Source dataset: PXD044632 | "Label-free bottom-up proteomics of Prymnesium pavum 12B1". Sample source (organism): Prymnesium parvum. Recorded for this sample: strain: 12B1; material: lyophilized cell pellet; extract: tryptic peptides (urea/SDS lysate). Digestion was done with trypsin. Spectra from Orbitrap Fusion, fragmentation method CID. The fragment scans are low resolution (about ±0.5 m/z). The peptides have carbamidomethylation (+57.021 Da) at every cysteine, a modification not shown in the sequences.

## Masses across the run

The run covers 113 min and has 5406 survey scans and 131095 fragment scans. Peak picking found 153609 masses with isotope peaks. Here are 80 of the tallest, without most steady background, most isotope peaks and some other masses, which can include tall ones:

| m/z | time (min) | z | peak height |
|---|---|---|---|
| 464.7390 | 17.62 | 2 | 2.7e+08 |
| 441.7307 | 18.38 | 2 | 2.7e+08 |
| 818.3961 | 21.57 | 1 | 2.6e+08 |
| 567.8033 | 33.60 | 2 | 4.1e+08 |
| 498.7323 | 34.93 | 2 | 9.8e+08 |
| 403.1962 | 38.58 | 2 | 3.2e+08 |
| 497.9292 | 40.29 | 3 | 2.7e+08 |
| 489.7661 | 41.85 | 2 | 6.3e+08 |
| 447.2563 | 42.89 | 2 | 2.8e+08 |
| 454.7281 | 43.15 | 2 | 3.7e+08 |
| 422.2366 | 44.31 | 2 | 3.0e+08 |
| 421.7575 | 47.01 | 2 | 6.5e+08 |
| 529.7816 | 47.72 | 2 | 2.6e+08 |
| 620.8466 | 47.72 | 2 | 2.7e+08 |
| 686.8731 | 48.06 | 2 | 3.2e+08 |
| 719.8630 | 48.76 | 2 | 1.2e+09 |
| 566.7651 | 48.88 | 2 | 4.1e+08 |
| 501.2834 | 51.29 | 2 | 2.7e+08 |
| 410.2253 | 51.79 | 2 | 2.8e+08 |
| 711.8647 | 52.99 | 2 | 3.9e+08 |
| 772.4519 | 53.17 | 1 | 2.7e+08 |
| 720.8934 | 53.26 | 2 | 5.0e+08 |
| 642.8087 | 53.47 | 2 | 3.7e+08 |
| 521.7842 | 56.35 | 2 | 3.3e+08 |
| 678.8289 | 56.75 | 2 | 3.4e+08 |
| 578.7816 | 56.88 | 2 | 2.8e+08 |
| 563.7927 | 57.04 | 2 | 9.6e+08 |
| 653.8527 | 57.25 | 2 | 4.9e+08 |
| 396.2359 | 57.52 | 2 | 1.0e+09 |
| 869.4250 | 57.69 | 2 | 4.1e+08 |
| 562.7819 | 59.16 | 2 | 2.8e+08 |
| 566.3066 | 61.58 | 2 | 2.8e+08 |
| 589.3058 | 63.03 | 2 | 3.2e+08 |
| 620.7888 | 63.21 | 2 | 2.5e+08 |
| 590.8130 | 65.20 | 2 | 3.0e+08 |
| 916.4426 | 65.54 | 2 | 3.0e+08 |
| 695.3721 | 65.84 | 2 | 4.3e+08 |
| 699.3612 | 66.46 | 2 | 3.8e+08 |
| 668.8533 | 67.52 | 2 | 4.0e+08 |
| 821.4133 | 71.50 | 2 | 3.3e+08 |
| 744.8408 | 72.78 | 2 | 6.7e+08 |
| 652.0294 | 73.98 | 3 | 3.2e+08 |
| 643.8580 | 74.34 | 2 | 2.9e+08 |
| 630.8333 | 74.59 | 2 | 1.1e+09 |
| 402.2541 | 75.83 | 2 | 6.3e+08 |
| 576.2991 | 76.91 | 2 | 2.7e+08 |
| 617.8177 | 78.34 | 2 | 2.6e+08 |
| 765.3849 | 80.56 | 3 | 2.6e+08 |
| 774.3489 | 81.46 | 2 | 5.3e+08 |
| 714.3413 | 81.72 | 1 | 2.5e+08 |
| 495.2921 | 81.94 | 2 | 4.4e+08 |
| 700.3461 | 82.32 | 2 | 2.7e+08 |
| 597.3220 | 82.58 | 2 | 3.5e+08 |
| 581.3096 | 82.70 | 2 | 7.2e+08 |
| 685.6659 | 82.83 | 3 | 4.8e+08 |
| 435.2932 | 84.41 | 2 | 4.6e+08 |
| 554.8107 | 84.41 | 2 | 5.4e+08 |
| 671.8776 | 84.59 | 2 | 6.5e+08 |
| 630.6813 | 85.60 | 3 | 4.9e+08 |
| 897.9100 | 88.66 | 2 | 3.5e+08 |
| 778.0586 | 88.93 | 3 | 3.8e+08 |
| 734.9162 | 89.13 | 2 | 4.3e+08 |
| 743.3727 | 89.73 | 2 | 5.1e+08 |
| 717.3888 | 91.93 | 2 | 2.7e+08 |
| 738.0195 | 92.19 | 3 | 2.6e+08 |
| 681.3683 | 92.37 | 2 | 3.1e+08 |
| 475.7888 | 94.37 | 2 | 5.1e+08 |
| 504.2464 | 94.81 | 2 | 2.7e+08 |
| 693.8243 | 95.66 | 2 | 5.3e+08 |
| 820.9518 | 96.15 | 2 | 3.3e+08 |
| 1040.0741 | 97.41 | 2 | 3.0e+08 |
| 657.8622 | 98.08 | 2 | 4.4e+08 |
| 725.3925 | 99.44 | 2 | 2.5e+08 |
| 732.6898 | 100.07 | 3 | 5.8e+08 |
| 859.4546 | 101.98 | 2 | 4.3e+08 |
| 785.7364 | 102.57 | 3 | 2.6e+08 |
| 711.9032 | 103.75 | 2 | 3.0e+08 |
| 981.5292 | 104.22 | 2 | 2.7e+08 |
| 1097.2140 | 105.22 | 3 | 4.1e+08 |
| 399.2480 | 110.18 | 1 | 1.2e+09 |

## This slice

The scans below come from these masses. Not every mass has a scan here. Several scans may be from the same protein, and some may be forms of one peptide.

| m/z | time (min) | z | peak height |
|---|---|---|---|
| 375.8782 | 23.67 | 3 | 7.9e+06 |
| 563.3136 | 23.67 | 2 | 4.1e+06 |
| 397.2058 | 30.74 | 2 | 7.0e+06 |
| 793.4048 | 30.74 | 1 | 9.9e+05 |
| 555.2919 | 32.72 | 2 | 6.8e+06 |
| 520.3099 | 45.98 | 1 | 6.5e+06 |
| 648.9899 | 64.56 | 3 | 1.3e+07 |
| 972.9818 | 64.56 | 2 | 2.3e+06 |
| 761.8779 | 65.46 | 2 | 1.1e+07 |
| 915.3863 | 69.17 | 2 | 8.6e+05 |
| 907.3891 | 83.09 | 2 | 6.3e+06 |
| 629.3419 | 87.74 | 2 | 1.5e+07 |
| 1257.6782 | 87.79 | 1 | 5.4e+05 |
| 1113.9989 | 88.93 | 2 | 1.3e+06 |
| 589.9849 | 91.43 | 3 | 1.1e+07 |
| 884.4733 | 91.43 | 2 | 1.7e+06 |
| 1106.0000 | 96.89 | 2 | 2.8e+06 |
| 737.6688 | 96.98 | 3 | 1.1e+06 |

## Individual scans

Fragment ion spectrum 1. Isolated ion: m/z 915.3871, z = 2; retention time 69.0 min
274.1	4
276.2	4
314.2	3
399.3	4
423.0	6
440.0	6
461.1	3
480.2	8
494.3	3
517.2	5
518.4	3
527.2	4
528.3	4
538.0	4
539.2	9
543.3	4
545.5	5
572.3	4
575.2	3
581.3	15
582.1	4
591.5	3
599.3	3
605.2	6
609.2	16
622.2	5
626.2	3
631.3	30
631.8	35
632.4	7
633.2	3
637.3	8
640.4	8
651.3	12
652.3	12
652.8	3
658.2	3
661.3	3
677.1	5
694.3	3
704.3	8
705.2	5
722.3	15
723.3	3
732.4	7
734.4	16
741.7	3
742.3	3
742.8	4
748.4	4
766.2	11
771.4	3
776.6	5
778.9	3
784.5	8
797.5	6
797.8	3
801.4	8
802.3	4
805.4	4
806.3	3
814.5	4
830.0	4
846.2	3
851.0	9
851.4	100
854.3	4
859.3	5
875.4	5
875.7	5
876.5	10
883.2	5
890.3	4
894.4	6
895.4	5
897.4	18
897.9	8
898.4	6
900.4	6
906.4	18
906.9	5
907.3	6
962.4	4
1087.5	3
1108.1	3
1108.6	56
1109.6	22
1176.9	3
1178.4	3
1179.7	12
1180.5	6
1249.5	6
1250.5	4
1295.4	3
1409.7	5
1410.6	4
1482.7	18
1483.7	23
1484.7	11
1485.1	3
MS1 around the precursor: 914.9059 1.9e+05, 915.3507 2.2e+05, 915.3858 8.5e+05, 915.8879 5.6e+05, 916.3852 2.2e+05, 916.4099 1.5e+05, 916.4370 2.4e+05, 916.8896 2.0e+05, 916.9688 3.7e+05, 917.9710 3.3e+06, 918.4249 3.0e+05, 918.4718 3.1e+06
Peptide call: LCM(ox)DDAPVPYASSMEK
Chance of being right: 99%
Interpreted peaks: y2 at 276.2, y4 at 494.3, y5 at 581.3, y6 at 652.3, y10 at 1108.6, y11 at 1179.7, y13 at 1409.7, y14²⁺ at 778.9, b2 at 274.1, b5 at 651.3, b6 at 722.3, b11 at 1249.5, y8-H2O at 894.4, b6-H2O at 704.3, b7-H2O at 801.4, b8-H2O at 900.4, a6 at 694.3, p-H2O²⁺ at 906.4, y5+i at 582.1, b6+i at 723.3, y10+i at 1109.6, y11+i at 1180.5, b11+i at 1250.5, y13+i at 1410.6

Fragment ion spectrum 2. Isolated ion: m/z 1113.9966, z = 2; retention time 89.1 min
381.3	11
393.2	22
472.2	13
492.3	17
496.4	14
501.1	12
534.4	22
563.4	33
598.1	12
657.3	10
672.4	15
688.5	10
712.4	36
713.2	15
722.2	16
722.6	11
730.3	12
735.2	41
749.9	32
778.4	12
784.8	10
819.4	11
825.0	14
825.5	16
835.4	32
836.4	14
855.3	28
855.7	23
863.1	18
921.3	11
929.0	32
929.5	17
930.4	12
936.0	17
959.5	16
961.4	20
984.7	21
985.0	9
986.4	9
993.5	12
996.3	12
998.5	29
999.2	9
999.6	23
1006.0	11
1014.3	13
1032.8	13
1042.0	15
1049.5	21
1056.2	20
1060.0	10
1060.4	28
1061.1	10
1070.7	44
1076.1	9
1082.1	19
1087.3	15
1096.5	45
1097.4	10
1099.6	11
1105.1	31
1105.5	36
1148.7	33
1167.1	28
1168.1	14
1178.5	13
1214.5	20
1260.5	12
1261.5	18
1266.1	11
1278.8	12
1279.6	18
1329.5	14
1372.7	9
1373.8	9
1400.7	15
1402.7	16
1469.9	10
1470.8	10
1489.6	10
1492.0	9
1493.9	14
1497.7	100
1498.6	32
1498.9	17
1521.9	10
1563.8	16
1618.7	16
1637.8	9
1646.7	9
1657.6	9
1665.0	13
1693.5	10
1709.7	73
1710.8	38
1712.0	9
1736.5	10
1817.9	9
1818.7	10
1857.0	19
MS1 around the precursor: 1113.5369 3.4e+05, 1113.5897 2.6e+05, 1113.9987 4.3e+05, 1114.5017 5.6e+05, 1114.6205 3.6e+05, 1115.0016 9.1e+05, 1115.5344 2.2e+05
Peptide call: QLEFPDPADTDYNSAAVM(ox)AR
Chance of being right: 99%
Interpreted peaks: y3 at 393.2, y4 at 492.3, y5 at 563.4, y8 at 835.4, y9 at 998.5, y11 at 1214.5, y12 at 1329.5, y13 at 1400.7, y14 at 1497.7, y16 at 1709.7, y17 at 1857.0, y17²⁺ at 929.0, y18²⁺ at 993.5, b6 at 730.3, b4-NH3 at 501.1, b6-H2O at 712.4, b9-NH3 at 996.3, b13-NH3 at 1489.6, b15-H2O at 1646.7, b10-H2O or y10-NH3 at 1096.5, p-H2O²⁺ at 1105.5, b6-H2O+i at 713.2, y8+i at 836.4, y14+i at 1498.6, y16+i at 1710.8

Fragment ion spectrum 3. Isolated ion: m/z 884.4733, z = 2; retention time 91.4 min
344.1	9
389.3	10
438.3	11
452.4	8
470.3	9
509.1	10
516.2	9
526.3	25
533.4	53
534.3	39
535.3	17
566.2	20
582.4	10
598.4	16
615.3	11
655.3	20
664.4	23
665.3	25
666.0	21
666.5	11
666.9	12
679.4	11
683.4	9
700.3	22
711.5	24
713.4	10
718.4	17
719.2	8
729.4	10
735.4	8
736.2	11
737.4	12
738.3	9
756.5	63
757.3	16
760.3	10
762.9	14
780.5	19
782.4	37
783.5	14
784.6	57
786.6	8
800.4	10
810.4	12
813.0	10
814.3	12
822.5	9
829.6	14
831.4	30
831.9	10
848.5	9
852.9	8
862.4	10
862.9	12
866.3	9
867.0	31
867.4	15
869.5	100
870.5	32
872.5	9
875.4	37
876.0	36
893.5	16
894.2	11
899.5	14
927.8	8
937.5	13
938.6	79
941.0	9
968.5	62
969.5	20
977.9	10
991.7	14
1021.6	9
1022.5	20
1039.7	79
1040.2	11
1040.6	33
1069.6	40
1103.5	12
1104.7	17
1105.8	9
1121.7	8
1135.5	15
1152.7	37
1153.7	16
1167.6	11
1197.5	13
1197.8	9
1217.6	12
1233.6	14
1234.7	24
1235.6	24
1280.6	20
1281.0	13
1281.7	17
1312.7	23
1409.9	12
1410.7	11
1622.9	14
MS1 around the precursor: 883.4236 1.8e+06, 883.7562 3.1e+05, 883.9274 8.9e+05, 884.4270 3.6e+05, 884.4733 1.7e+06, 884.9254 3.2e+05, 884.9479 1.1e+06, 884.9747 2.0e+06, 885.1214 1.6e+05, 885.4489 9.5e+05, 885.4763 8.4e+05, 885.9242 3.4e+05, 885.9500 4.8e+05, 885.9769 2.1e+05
Peptide call: TVSAEQLAVLTEHLEK
Chance of being right: 99%
Interpreted peaks: y3 at 389.3, y4 at 526.3, y5 at 655.3, y6 at 756.5, y7 at 869.5, y8 at 968.5, y9 at 1039.7, y10 at 1152.7, y11 at 1280.6, y12 at 1409.9, y14²⁺ at 784.6, b7 at 729.4, b8 at 800.4, b9 at 899.5, y9-H2O at 1021.6, b5-H2O at 470.3, b6-H2O at 598.4, b7-H2O at 711.5, b8-H2O at 782.4, p-H2O²⁺ at 875.4, y6+i at 757.3, b8-H2O+i at 783.5, y7+i at 870.5, y8+i at 969.5, y10+i at 1153.7

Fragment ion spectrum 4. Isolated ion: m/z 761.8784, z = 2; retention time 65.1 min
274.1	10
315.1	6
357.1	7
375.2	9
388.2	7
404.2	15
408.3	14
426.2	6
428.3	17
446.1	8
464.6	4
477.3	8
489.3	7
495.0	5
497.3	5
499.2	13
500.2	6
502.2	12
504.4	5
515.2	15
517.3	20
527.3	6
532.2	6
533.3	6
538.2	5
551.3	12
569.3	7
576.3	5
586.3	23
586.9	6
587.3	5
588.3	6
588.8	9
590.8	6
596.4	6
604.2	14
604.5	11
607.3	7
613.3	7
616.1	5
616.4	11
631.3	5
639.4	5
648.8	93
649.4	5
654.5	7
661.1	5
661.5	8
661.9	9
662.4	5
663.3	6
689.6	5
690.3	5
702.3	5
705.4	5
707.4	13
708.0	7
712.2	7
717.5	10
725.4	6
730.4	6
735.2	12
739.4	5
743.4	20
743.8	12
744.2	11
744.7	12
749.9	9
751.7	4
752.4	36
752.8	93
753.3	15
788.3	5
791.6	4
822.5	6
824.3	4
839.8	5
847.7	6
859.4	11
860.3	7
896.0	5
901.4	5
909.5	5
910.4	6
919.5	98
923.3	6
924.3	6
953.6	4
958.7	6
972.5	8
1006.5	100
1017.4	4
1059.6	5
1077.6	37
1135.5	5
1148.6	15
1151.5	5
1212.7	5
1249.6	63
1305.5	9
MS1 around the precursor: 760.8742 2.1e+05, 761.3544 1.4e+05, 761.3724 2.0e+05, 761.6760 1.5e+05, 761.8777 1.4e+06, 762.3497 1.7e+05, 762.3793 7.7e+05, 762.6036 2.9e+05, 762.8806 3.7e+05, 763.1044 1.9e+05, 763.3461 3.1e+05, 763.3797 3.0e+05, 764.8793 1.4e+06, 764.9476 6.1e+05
Peptide call: ICTAASPEAAYGLAK
Chance of being right: 99%
Interpreted peaks: y4 at 388.2, y5 at 551.3, y8 at 822.5, y9 at 919.5, y10 at 1006.5, y11 at 1077.6, y12 at 1148.6, y13 at 1249.6, y14²⁺ at 705.4, b2 at 274.1, b3 at 375.2, b5 at 517.3, b6 at 604.2, b9 at 901.4, b10 at 972.5, b11 at 1135.5, b13 at 1305.5, y11-H2O at 1059.6, y13-H2O²⁺ at 616.4, b4-H2O at 428.3, b5-H2O at 499.2, b6-H2O at 586.3, a5 at 489.3, a6 at 576.3, p-H2O²⁺ at 752.8

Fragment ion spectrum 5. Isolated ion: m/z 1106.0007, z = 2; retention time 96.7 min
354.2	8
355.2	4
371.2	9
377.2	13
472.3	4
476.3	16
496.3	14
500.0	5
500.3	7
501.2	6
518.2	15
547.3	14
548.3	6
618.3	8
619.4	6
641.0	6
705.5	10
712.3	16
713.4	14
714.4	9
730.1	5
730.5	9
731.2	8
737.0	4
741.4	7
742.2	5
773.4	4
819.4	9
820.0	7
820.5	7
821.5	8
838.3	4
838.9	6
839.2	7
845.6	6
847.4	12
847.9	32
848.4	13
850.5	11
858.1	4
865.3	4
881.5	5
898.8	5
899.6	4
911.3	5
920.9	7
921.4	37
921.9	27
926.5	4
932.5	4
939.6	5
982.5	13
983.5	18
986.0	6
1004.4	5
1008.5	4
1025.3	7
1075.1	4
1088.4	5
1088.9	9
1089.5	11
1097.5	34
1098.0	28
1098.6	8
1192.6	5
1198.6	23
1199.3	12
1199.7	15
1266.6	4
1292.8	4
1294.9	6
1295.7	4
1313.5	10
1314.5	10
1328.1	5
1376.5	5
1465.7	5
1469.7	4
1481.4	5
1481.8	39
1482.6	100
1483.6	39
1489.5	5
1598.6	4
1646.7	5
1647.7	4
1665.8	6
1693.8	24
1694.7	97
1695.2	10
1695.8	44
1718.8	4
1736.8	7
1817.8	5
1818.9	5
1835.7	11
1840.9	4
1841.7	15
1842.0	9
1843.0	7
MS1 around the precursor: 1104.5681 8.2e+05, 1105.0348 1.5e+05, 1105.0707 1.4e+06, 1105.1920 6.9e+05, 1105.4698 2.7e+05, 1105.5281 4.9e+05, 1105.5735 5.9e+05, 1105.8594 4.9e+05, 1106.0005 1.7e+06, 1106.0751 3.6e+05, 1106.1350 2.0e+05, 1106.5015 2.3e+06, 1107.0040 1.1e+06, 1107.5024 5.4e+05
Compared with scan 2, this peptide measures about 15.99 Da lighter. Shared peaks include that scan's b6. Moved by the same mass: that scan's y3 to 377.2, y4 to 476.3, y5 to 547.3, y8 to 819.4, y9 to 982.5.
Peptide call: QLEFPDPADTDYNSAAVMAR
Chance of being right: 99%
Interpreted peaks: y3 at 377.2, y4 at 476.3, y5 at 547.3, y6 at 618.3, y7 at 705.5, y8 at 819.4, y9 at 982.5, y10 at 1097.5, y11 at 1198.6, y12 at 1313.5, y14 at 1481.8, y14²⁺ at 741.4, y16 at 1693.8, y16²⁺ at 847.4, y17 at 1840.9, y17²⁺ at 921.4, b3 at 371.2, b4 at 518.2, b6 at 730.5, y12-H2O at 1295.7, b3-NH3 at 354.2, b4-H2O at 500.3, b6-H2O at 712.3, b8-NH3 at 881.5, b15-H2O at 1646.7, b16-NH3 at 1718.8, b17-NH3 at 1817.8, y5+i at 548.3, y12+i at 1314.5, b17-NH3+i at 1818.9

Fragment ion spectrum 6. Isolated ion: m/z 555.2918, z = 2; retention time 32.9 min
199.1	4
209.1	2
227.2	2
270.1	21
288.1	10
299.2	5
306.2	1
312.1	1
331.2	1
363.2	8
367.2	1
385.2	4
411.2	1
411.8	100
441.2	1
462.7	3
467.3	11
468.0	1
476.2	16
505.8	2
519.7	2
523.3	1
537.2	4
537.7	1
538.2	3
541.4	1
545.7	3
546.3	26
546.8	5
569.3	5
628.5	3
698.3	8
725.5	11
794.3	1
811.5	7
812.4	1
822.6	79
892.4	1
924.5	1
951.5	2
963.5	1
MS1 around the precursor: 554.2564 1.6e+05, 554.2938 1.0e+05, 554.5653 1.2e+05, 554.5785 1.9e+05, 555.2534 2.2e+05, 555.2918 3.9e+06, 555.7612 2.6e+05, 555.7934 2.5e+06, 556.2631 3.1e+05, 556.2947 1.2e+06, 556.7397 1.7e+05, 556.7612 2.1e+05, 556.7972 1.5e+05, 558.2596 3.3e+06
Peptide call: ASEPPPAELAK
Chance of being right: 99%
Interpreted peaks: y6 at 628.5, y7 at 725.5, y7²⁺ at 363.2, y8 at 822.6, y8²⁺ at 411.8, y9²⁺ at 476.2, b3 at 288.1, b4 at 385.2, b9 at 892.4, b10 at 963.5, y9-H2O²⁺ at 467.3, b3-H2O at 270.1, p-H2O²⁺ at 546.3

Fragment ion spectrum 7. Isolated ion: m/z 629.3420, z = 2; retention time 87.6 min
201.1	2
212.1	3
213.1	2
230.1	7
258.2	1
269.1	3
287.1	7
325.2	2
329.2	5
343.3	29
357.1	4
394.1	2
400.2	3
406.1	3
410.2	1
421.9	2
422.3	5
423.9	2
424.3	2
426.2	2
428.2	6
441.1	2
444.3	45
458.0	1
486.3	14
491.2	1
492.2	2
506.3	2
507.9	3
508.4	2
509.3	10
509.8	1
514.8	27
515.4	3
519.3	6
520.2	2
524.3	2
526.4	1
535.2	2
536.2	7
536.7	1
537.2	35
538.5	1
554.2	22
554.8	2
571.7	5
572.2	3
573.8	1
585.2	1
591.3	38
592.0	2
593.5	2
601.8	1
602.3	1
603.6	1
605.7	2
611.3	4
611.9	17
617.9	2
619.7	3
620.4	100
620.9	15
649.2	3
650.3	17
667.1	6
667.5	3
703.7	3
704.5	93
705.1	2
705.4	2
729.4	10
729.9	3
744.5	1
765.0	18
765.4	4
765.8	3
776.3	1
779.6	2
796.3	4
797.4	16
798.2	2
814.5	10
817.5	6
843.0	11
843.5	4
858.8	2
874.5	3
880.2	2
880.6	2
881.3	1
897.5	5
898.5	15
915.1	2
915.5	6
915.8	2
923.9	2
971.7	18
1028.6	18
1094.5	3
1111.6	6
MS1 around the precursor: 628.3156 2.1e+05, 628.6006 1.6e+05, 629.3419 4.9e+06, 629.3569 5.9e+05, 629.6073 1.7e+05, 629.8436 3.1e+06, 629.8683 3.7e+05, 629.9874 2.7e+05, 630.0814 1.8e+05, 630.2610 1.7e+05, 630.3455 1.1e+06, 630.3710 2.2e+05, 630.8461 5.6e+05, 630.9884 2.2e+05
Peptide call: DNGPGILFTPVK
Chance of being right: 99%
Interpreted peaks: y3 at 343.3, y4 at 444.3, y5 at 591.3, y6 at 704.5, y7 at 817.5, y8 at 874.5, y9 at 971.7, y9²⁺ at 486.3, y10 at 1028.6, y10²⁺ at 514.8, b2 at 230.1, b3 at 287.1, b6 at 554.2, b7 at 667.5, b8 at 814.5, b9 at 915.5, b11 at 1111.6, b2-H2O at 212.1, b3-H2O at 269.1, b5-NH3 at 424.3, b6-H2O at 536.2, b6-NH3 at 537.2, b7-NH3 at 650.3, b8-NH3 at 797.4, b9-H2O at 897.5, b9-NH3 at 898.5, b11-NH3 at 1094.5, p-H2O²⁺ at 620.4, b8-NH3+i at 798.2

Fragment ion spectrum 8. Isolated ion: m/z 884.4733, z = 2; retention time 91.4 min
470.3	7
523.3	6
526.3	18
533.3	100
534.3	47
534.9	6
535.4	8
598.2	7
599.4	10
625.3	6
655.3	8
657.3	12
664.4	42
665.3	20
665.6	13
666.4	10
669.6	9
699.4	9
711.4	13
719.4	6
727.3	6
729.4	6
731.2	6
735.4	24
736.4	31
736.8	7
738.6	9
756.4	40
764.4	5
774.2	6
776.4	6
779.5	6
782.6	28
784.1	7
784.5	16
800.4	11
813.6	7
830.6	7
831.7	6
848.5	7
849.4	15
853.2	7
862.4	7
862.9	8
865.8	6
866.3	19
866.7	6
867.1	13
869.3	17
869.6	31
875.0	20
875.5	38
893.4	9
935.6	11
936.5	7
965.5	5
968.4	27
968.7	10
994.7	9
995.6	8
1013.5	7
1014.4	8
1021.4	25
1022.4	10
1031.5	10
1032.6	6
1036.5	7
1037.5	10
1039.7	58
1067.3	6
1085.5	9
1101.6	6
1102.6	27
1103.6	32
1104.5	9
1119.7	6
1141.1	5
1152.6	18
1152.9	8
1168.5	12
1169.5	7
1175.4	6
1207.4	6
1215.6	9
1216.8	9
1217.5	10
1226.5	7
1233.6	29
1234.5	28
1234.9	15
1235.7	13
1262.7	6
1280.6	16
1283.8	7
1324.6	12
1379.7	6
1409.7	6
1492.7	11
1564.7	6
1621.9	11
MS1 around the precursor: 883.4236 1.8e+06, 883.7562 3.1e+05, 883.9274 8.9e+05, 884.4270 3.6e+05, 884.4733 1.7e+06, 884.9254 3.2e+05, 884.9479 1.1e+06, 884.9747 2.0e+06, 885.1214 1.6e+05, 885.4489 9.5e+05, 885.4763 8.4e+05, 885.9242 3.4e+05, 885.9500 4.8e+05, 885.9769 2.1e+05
The same precursor as scan 3 and at about the same time. Shared peaks include that scan's y6, y7, y8, y9, y10, y11, y12 and y14²⁺.
Peptide call: TVSAEQLAVLTEHLEK
Chance of being right: 99%
Interpreted peaks: y4 at 526.3, y5 at 655.3, y6 at 756.4, y7 at 869.6, y8 at 968.4, y9 at 1039.7, y10 at 1152.6, y11 at 1280.6, y12 at 1409.7, y14²⁺ at 784.5, b7 at 729.4, b8 at 800.4, b13 at 1379.7, b14 at 1492.7, b15 at 1621.9, y11-H2O at 1262.7, b5-H2O at 470.3, b6-H2O at 598.2, b6-NH3 at 599.4, b7-H2O at 711.4, b10-H2O at 994.7, p-H2O²⁺ at 875.5

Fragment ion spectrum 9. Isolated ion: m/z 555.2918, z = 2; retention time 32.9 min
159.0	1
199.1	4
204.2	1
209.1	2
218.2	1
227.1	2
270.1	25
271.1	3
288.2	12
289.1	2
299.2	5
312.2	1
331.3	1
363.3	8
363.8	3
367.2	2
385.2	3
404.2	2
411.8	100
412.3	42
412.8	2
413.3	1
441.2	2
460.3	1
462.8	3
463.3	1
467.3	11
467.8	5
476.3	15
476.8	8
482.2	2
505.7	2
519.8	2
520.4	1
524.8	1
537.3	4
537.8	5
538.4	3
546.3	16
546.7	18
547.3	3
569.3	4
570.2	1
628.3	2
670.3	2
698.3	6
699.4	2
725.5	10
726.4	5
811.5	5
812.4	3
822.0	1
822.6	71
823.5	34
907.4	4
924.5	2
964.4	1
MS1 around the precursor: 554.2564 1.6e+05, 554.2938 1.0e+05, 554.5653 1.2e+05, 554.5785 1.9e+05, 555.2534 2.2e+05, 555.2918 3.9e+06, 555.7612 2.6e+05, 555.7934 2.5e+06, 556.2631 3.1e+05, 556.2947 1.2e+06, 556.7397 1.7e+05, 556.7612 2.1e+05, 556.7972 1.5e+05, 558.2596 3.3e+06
Same precursor as scan 6 and at about the same time. The peaks in common include that scan's b3, b4, y6, y7, y7²⁺, y8, y8²⁺ and y9²⁺.
Peptide call: ASEPPPAELAK
Chance of being right: 99%
Interpreted peaks: y6 at 628.3, y7 at 725.5, y7²⁺ at 363.3, y8 at 822.6, y8²⁺ at 411.8, y9²⁺ at 476.3, b3 at 288.2, b4 at 385.2, y9-H2O²⁺ at 467.3, b3-H2O at 270.1, p-H2O²⁺ at 546.3, y7+i at 726.4, y8+i at 823.5

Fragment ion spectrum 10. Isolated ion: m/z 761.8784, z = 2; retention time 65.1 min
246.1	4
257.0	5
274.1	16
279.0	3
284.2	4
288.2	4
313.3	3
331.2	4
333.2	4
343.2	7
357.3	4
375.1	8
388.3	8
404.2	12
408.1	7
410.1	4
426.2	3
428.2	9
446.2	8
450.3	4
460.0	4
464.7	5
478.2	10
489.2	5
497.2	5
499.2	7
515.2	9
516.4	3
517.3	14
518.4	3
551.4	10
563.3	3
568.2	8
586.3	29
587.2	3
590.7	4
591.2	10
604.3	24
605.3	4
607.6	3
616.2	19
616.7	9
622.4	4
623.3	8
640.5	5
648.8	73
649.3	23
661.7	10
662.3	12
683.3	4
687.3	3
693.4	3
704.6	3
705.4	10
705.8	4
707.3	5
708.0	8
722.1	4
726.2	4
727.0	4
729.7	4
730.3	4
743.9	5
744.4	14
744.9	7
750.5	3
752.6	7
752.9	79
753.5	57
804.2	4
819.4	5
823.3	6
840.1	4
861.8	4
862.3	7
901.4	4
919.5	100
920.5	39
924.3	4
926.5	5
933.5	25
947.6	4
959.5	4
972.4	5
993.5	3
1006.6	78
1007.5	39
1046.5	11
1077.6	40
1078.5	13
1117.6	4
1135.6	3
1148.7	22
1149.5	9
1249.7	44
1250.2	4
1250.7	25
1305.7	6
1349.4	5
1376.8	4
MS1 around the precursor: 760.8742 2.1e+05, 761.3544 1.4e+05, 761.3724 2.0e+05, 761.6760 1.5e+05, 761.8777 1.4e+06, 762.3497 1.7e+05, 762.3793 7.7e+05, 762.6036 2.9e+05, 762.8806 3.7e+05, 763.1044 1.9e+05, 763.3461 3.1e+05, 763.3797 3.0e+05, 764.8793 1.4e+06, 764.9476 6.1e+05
The same precursor as scan 4 and at about the same time. Recurring here: scan 4's y4, y5, y9, y10, y11, y12, y13 and y14²⁺.
Peptide call: ICTAASPEAAYGLAK
Chance of being right: 99%
Interpreted peaks: y3 at 331.2, y4 at 388.3, y5 at 551.4, y6 at 622.4, y7 at 693.4, y9 at 919.5, y10 at 1006.6, y11 at 1077.6, y12 at 1148.7, y13 at 1249.7, y14²⁺ at 705.4, b2 at 274.1, b4 at 446.2, b5 at 517.3, b6 at 604.3, b9 at 901.4, b10 at 972.4, b11 at 1135.6, b13 at 1305.7, b14 at 1376.8, y3-H2O at 313.3, b3-H2O at 357.3, b4-H2O at 428.2, b5-H2O at 499.2, b6-H2O at 586.3, b7-H2O at 683.3, b11-H2O at 1117.6, a2 at 246.1, p-H2O²⁺ at 752.9, b5+i at 518.4, b6-H2O+i at 587.2, y9+i at 920.5, y10+i at 1007.5, y11+i at 1078.5, y12+i at 1149.5

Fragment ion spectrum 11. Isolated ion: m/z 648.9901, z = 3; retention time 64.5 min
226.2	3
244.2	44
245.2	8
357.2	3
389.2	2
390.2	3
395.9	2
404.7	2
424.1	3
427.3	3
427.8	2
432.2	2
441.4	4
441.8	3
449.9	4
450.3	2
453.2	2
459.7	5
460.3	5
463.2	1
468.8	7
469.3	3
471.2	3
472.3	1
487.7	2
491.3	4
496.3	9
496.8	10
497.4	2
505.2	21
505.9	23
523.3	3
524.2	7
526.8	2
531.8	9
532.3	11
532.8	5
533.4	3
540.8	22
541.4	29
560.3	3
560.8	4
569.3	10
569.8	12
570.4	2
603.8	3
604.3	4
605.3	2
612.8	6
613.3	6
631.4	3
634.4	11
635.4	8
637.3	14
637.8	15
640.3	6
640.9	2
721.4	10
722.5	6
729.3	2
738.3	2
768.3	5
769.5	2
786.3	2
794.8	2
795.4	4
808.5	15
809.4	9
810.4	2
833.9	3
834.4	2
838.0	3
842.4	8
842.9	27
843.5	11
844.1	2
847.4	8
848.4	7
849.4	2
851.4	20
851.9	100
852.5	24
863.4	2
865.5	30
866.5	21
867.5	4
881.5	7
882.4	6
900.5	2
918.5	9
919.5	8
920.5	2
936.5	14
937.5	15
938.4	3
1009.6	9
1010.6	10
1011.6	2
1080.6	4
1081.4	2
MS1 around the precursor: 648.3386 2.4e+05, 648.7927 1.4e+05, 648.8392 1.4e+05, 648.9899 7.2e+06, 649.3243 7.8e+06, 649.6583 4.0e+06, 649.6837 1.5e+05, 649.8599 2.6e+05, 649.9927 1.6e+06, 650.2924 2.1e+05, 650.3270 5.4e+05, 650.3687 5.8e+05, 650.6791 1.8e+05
Peptide call: TTIHAEDLQAGSSYNIPK
Chance of being right: 99%
Interpreted peaks: y2 at 244.2, y5 at 634.4, y6 at 721.4, y7 at 808.5, y8 at 865.5, y9 at 936.5, y9²⁺ at 468.8, b7 at 768.3, b8 at 881.5, b9 at 1009.6, b9²⁺ at 505.2, b10 at 1080.6, b10²⁺ at 540.8, b11²⁺ at 569.8, b16²⁺ at 851.4, y2-H2O at 226.2, y9-H2O at 918.5, b10-H2O²⁺ at 531.8, b9-H2O²⁺ or a5 at 496.3, b7+i at 769.5, y7+i at 809.4, y8+i at 866.5, b10+i at 1081.4

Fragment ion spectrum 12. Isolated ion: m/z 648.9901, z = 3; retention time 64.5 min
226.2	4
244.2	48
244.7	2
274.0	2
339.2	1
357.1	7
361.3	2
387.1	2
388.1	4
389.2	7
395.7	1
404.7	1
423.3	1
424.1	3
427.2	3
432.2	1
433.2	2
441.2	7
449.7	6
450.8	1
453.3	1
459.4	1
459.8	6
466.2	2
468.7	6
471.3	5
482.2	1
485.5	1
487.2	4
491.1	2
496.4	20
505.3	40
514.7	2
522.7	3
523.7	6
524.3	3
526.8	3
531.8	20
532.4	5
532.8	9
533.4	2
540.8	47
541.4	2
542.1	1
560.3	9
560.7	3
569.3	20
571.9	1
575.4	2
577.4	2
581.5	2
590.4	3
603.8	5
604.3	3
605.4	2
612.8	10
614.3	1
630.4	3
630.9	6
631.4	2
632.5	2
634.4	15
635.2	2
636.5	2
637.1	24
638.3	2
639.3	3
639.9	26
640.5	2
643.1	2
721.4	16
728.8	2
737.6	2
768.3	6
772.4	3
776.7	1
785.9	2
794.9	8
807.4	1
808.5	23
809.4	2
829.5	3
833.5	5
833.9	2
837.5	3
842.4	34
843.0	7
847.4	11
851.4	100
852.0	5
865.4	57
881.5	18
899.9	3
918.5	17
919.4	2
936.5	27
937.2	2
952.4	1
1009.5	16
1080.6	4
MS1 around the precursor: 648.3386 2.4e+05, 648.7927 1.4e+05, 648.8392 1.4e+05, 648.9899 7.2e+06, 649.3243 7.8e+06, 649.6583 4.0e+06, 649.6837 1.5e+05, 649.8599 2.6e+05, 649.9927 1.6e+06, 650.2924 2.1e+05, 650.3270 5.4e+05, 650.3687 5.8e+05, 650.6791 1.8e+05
The same precursor as scan 11 and at about the same time. Recurring here: that scan's b16²⁺, y2, y5, y6, y7, y8, y9 and y9²⁺.
Peptide call: TTIHAEDLQAGSSYNIPK
Chance of being right: 99%
Interpreted peaks: y2 at 244.2, y4 at 471.3, y5 at 634.4, y6 at 721.4, y7 at 808.5, y8 at 865.4, y9 at 936.5, y9²⁺ at 468.7, b5 at 524.3, b7 at 768.3, b8 at 881.5, b8²⁺ at 441.2, b9 at 1009.5, b9²⁺ at 505.3, b10 at 1080.6, b10²⁺ at 540.8, b11²⁺ at 569.3, b12²⁺ at 612.8, b15²⁺ at 794.9, b16²⁺ at 851.4, y2-H2O at 226.2, y8-H2O at 847.4, y9-H2O at 918.5, b10-H2O²⁺ at 531.8, b11-H2O²⁺ at 560.3, b16-H2O²⁺ at 842.4, b9-H2O²⁺ or a5 at 496.4, y7+i at 809.4

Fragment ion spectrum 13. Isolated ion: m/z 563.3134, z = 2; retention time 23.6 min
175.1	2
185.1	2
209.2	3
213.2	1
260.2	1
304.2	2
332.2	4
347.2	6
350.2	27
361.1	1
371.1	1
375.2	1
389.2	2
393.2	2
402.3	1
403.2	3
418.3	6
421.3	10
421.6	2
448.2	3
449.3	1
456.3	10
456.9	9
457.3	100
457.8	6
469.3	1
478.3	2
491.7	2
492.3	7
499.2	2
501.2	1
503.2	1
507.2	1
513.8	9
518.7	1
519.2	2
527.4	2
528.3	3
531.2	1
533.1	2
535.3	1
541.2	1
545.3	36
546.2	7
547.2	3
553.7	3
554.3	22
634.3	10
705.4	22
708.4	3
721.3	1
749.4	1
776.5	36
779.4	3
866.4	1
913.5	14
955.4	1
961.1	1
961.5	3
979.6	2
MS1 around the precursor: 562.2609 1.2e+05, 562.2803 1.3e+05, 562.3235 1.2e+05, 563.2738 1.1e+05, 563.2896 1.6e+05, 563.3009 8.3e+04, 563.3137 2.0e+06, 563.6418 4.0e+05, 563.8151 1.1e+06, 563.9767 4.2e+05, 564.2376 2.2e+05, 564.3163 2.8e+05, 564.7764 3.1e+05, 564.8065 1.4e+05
Peptide call: VLHAASEASIK
Chance of being right: 99%
Interpreted peaks: y2 at 260.2, y3 at 347.2, y4 at 418.3, y6 at 634.3, y7 at 705.4, y8 at 776.5, y9 at 913.5, y9²⁺ at 457.3, y10²⁺ at 513.8, b3 at 350.2, b4 at 421.3, b5 at 492.3, b7 at 708.4, b8 at 779.4, b9 at 866.4, b3-H2O at 332.2, b4-H2O at 403.2, b10-H2O at 961.5, a2 at 185.1, a4 at 393.2, p-H2O²⁺ at 554.3

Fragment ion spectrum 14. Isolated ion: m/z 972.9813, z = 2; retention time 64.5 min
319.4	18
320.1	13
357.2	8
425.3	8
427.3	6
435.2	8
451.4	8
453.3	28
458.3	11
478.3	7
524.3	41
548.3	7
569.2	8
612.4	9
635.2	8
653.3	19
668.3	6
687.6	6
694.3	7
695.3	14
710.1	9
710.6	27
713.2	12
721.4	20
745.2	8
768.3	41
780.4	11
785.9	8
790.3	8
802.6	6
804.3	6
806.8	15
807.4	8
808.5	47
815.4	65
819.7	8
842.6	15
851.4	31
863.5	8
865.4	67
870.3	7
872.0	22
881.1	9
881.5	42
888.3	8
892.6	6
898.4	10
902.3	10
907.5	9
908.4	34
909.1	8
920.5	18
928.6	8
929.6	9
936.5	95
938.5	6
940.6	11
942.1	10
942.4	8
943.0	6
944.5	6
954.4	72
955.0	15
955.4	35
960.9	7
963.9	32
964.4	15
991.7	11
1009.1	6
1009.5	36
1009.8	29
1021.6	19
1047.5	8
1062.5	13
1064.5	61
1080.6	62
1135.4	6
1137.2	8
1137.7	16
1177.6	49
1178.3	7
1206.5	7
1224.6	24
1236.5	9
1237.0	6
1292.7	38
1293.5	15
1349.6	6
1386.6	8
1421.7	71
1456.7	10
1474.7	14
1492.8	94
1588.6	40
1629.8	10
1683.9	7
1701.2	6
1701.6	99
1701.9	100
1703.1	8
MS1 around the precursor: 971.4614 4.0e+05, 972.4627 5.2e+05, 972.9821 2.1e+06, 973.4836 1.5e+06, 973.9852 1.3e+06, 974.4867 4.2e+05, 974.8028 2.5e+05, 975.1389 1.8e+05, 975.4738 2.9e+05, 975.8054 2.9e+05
The same neutral mass as scan 11, at another charge and at about the same time. Shared peaks include scan 11's b8, b9, b10, b16²⁺, y6, y7, y8 and y9.
Peptide call: TTIHAEDLQAGSSYNIPK
Chance of being right: 99%
Interpreted peaks: y3 at 357.2, y6 at 721.4, y7 at 808.5, y8 at 865.4, y9 at 936.5, y10 at 1064.5, y11 at 1177.6, y12 at 1292.7, y13 at 1421.7, y14 at 1492.8, y15 at 1629.8, y15²⁺ at 815.4, y16²⁺ at 872.0, b4 at 453.3, b5 at 524.3, b6 at 653.3, b7 at 768.3, b8 at 881.5, b9 at 1009.5, b10 at 1080.6, b11 at 1137.7, b12 at 1224.6, b14 at 1474.7, b15 at 1588.6, b16 at 1701.9, b16²⁺ at 851.4, y7-H2O at 790.3, y10-NH3 at 1047.5, b4-H2O at 435.2, b6-H2O at 635.2, b10-H2O at 1062.5, b12-H2O at 1206.5, b14-H2O at 1456.7, b16-H2O at 1683.9, a4 at 425.3, p-H2O²⁺ at 963.9, y12+i at 1293.5, b16+i at 1703.1

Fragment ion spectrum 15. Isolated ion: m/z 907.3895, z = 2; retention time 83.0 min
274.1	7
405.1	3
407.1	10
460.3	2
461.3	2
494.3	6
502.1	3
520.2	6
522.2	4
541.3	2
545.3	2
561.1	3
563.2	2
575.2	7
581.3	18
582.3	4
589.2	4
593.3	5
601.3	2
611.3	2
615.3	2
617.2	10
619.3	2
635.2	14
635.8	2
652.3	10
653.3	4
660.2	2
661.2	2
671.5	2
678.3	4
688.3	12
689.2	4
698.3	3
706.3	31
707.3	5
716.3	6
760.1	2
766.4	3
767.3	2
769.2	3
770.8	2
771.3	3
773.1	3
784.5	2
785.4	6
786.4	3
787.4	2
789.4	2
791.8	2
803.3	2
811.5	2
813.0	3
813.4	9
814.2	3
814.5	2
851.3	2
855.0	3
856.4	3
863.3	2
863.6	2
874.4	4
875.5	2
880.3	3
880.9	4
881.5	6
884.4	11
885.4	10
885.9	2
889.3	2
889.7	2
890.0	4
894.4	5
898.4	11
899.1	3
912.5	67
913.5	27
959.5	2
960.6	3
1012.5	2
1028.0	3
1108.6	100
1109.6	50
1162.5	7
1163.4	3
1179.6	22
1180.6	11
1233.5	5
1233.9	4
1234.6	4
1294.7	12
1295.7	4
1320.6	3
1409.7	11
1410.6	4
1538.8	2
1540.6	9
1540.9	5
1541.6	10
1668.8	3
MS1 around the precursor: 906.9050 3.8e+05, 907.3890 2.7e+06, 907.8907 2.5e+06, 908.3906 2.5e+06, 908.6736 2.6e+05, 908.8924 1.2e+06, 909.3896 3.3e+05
Against scan 1, the neutral mass is about 16.00 Da lighter. Shared peaks include that scan's b2, y4, y5, y6, y10, y11 and y13. Moved by the same mass: scan 1's b5 to 635.2, b6 to 706.3, b11 to 1233.5.
Peptide call: LCMDDAPVPYASSMEK
Chance of being right: 99%
Interpreted peaks: y3 at 407.1, y4 at 494.3, y5 at 581.3, y6 at 652.3, y8 at 912.5, y10 at 1108.6, y11 at 1179.6, y12 at 1294.7, y13 at 1409.7, y14 at 1540.6, b2 at 274.1, b3 at 405.1, b4 at 520.2, b5 at 635.2, b6 at 706.3, b7 at 803.3, b11 at 1233.5, b12 at 1320.6, y8-H2O at 894.4, b4-H2O at 502.1, b5-H2O at 617.2, b6-H2O at 688.3, b7-H2O at 785.4, b8-H2O at 884.4, a6 at 678.3, a8 at 874.4, p-H2O²⁺ at 898.4, y5+i at 582.3, y6+i at 653.3, b6+i at 707.3, b7-H2O+i at 786.4, y8+i at 913.5, y10+i at 1109.6, y11+i at 1180.6, y12+i at 1295.7, y13+i at 1410.6

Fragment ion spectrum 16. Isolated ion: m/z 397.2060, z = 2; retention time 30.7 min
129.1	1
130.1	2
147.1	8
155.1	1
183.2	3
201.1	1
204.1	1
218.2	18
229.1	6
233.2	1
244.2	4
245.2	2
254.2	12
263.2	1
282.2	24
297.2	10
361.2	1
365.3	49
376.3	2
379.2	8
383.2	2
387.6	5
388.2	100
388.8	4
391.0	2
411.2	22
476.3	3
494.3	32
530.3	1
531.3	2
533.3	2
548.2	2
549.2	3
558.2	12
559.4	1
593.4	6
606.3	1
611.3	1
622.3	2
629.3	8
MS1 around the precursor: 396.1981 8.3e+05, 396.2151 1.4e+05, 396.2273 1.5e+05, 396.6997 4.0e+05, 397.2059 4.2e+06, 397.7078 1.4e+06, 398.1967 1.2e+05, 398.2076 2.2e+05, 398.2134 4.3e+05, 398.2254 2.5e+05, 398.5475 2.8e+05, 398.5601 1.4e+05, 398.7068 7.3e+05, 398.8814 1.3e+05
Peptide call: EAVEFAK
Chance of being right: 90%
Interpreted peaks: y1 at 147.1, y2 at 218.2, y3 at 365.3, y4 at 494.3, y5 at 593.4, y5²⁺ at 297.2, y4-H2O at 476.3, b2-H2O at 183.2, b3-H2O at 282.2, b4-H2O at 411.2, b5-H2O at 558.2, b6-H2O at 629.3, p-H2O²⁺ at 388.2, b5-H2O+i at 559.4

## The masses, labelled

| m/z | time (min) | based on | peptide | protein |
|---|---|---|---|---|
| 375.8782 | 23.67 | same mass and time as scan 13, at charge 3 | VLHAASEASIK | Transketolase-like pyrimidine-binding domain-containing protein (A0AB34ISY3) |
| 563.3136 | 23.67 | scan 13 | VLHAASEASIK | Transketolase-like pyrimidine-binding domain-containing protein (A0AB34ISY3) |
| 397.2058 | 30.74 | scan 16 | EAVEFAK | Transketolase-like pyrimidine-binding domain-containing protein (A0AB34ISY3) |
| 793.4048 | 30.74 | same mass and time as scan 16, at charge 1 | EAVEFAK | Transketolase-like pyrimidine-binding domain-containing protein (A0AB34ISY3) |
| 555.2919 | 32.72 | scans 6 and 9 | ASEPPPAELAK | Transketolase-like pyrimidine-binding domain-containing protein (A0AB34ISY3) |
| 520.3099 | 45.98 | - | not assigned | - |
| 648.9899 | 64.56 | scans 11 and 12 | TTIHAEDLQAGSSYNIPK | Transketolase-like pyrimidine-binding domain-containing protein (A0AB34ISY3) |
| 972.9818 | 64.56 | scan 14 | TTIHAEDLQAGSSYNIPK | Transketolase-like pyrimidine-binding domain-containing protein (A0AB34ISY3) |
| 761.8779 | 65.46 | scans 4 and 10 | ICTAASPEAAYGLAK | Transketolase-like pyrimidine-binding domain-containing protein (A0AB34ISY3) |
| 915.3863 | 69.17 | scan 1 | LCM(ox)DDAPVPYASSMEK | Transketolase-like pyrimidine-binding domain-containing protein (A0AB34ISY3) |
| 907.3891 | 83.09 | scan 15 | LCMDDAPVPYASSMEK | Transketolase-like pyrimidine-binding domain-containing protein (A0AB34ISY3) |
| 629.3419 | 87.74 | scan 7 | DNGPGILFTPVK | Transketolase-like pyrimidine-binding domain-containing protein (A0AB34ISY3) |
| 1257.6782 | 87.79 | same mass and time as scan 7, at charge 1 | DNGPGILFTPVK | Transketolase-like pyrimidine-binding domain-containing protein (A0AB34ISY3) |
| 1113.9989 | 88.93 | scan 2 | QLEFPDPADTDYNSAAVM(ox)AR | Transketolase-like pyrimidine-binding domain-containing protein (A0AB34ISY3) |
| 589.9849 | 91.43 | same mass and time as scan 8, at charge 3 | TVSAEQLAVLTEHLEK | Transketolase-like pyrimidine-binding domain-containing protein (A0AB34ISY3) |
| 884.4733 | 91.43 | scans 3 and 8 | TVSAEQLAVLTEHLEK | Transketolase-like pyrimidine-binding domain-containing protein (A0AB34ISY3) |
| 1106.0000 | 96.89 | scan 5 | QLEFPDPADTDYNSAAVMAR | Transketolase-like pyrimidine-binding domain-containing protein (A0AB34ISY3) |
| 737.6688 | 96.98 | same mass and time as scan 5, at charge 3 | QLEFPDPADTDYNSAAVMAR | Transketolase-like pyrimidine-binding domain-containing protein (A0AB34ISY3) |

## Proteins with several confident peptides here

- Scans 1, 2, 3, 4, 5, 6, 7, 8, 9, 10, 11, 12, 13, 14, 15 and 16: 9 peptides of Transketolase-like pyrimidine-binding domain-containing protein (AB1Y20_007829, A0AB34ISY3). These scans cover residues 394-431, 442-457, 488-505, 609-623, 628-639, 661-671 and 763-778 of its 799 residues.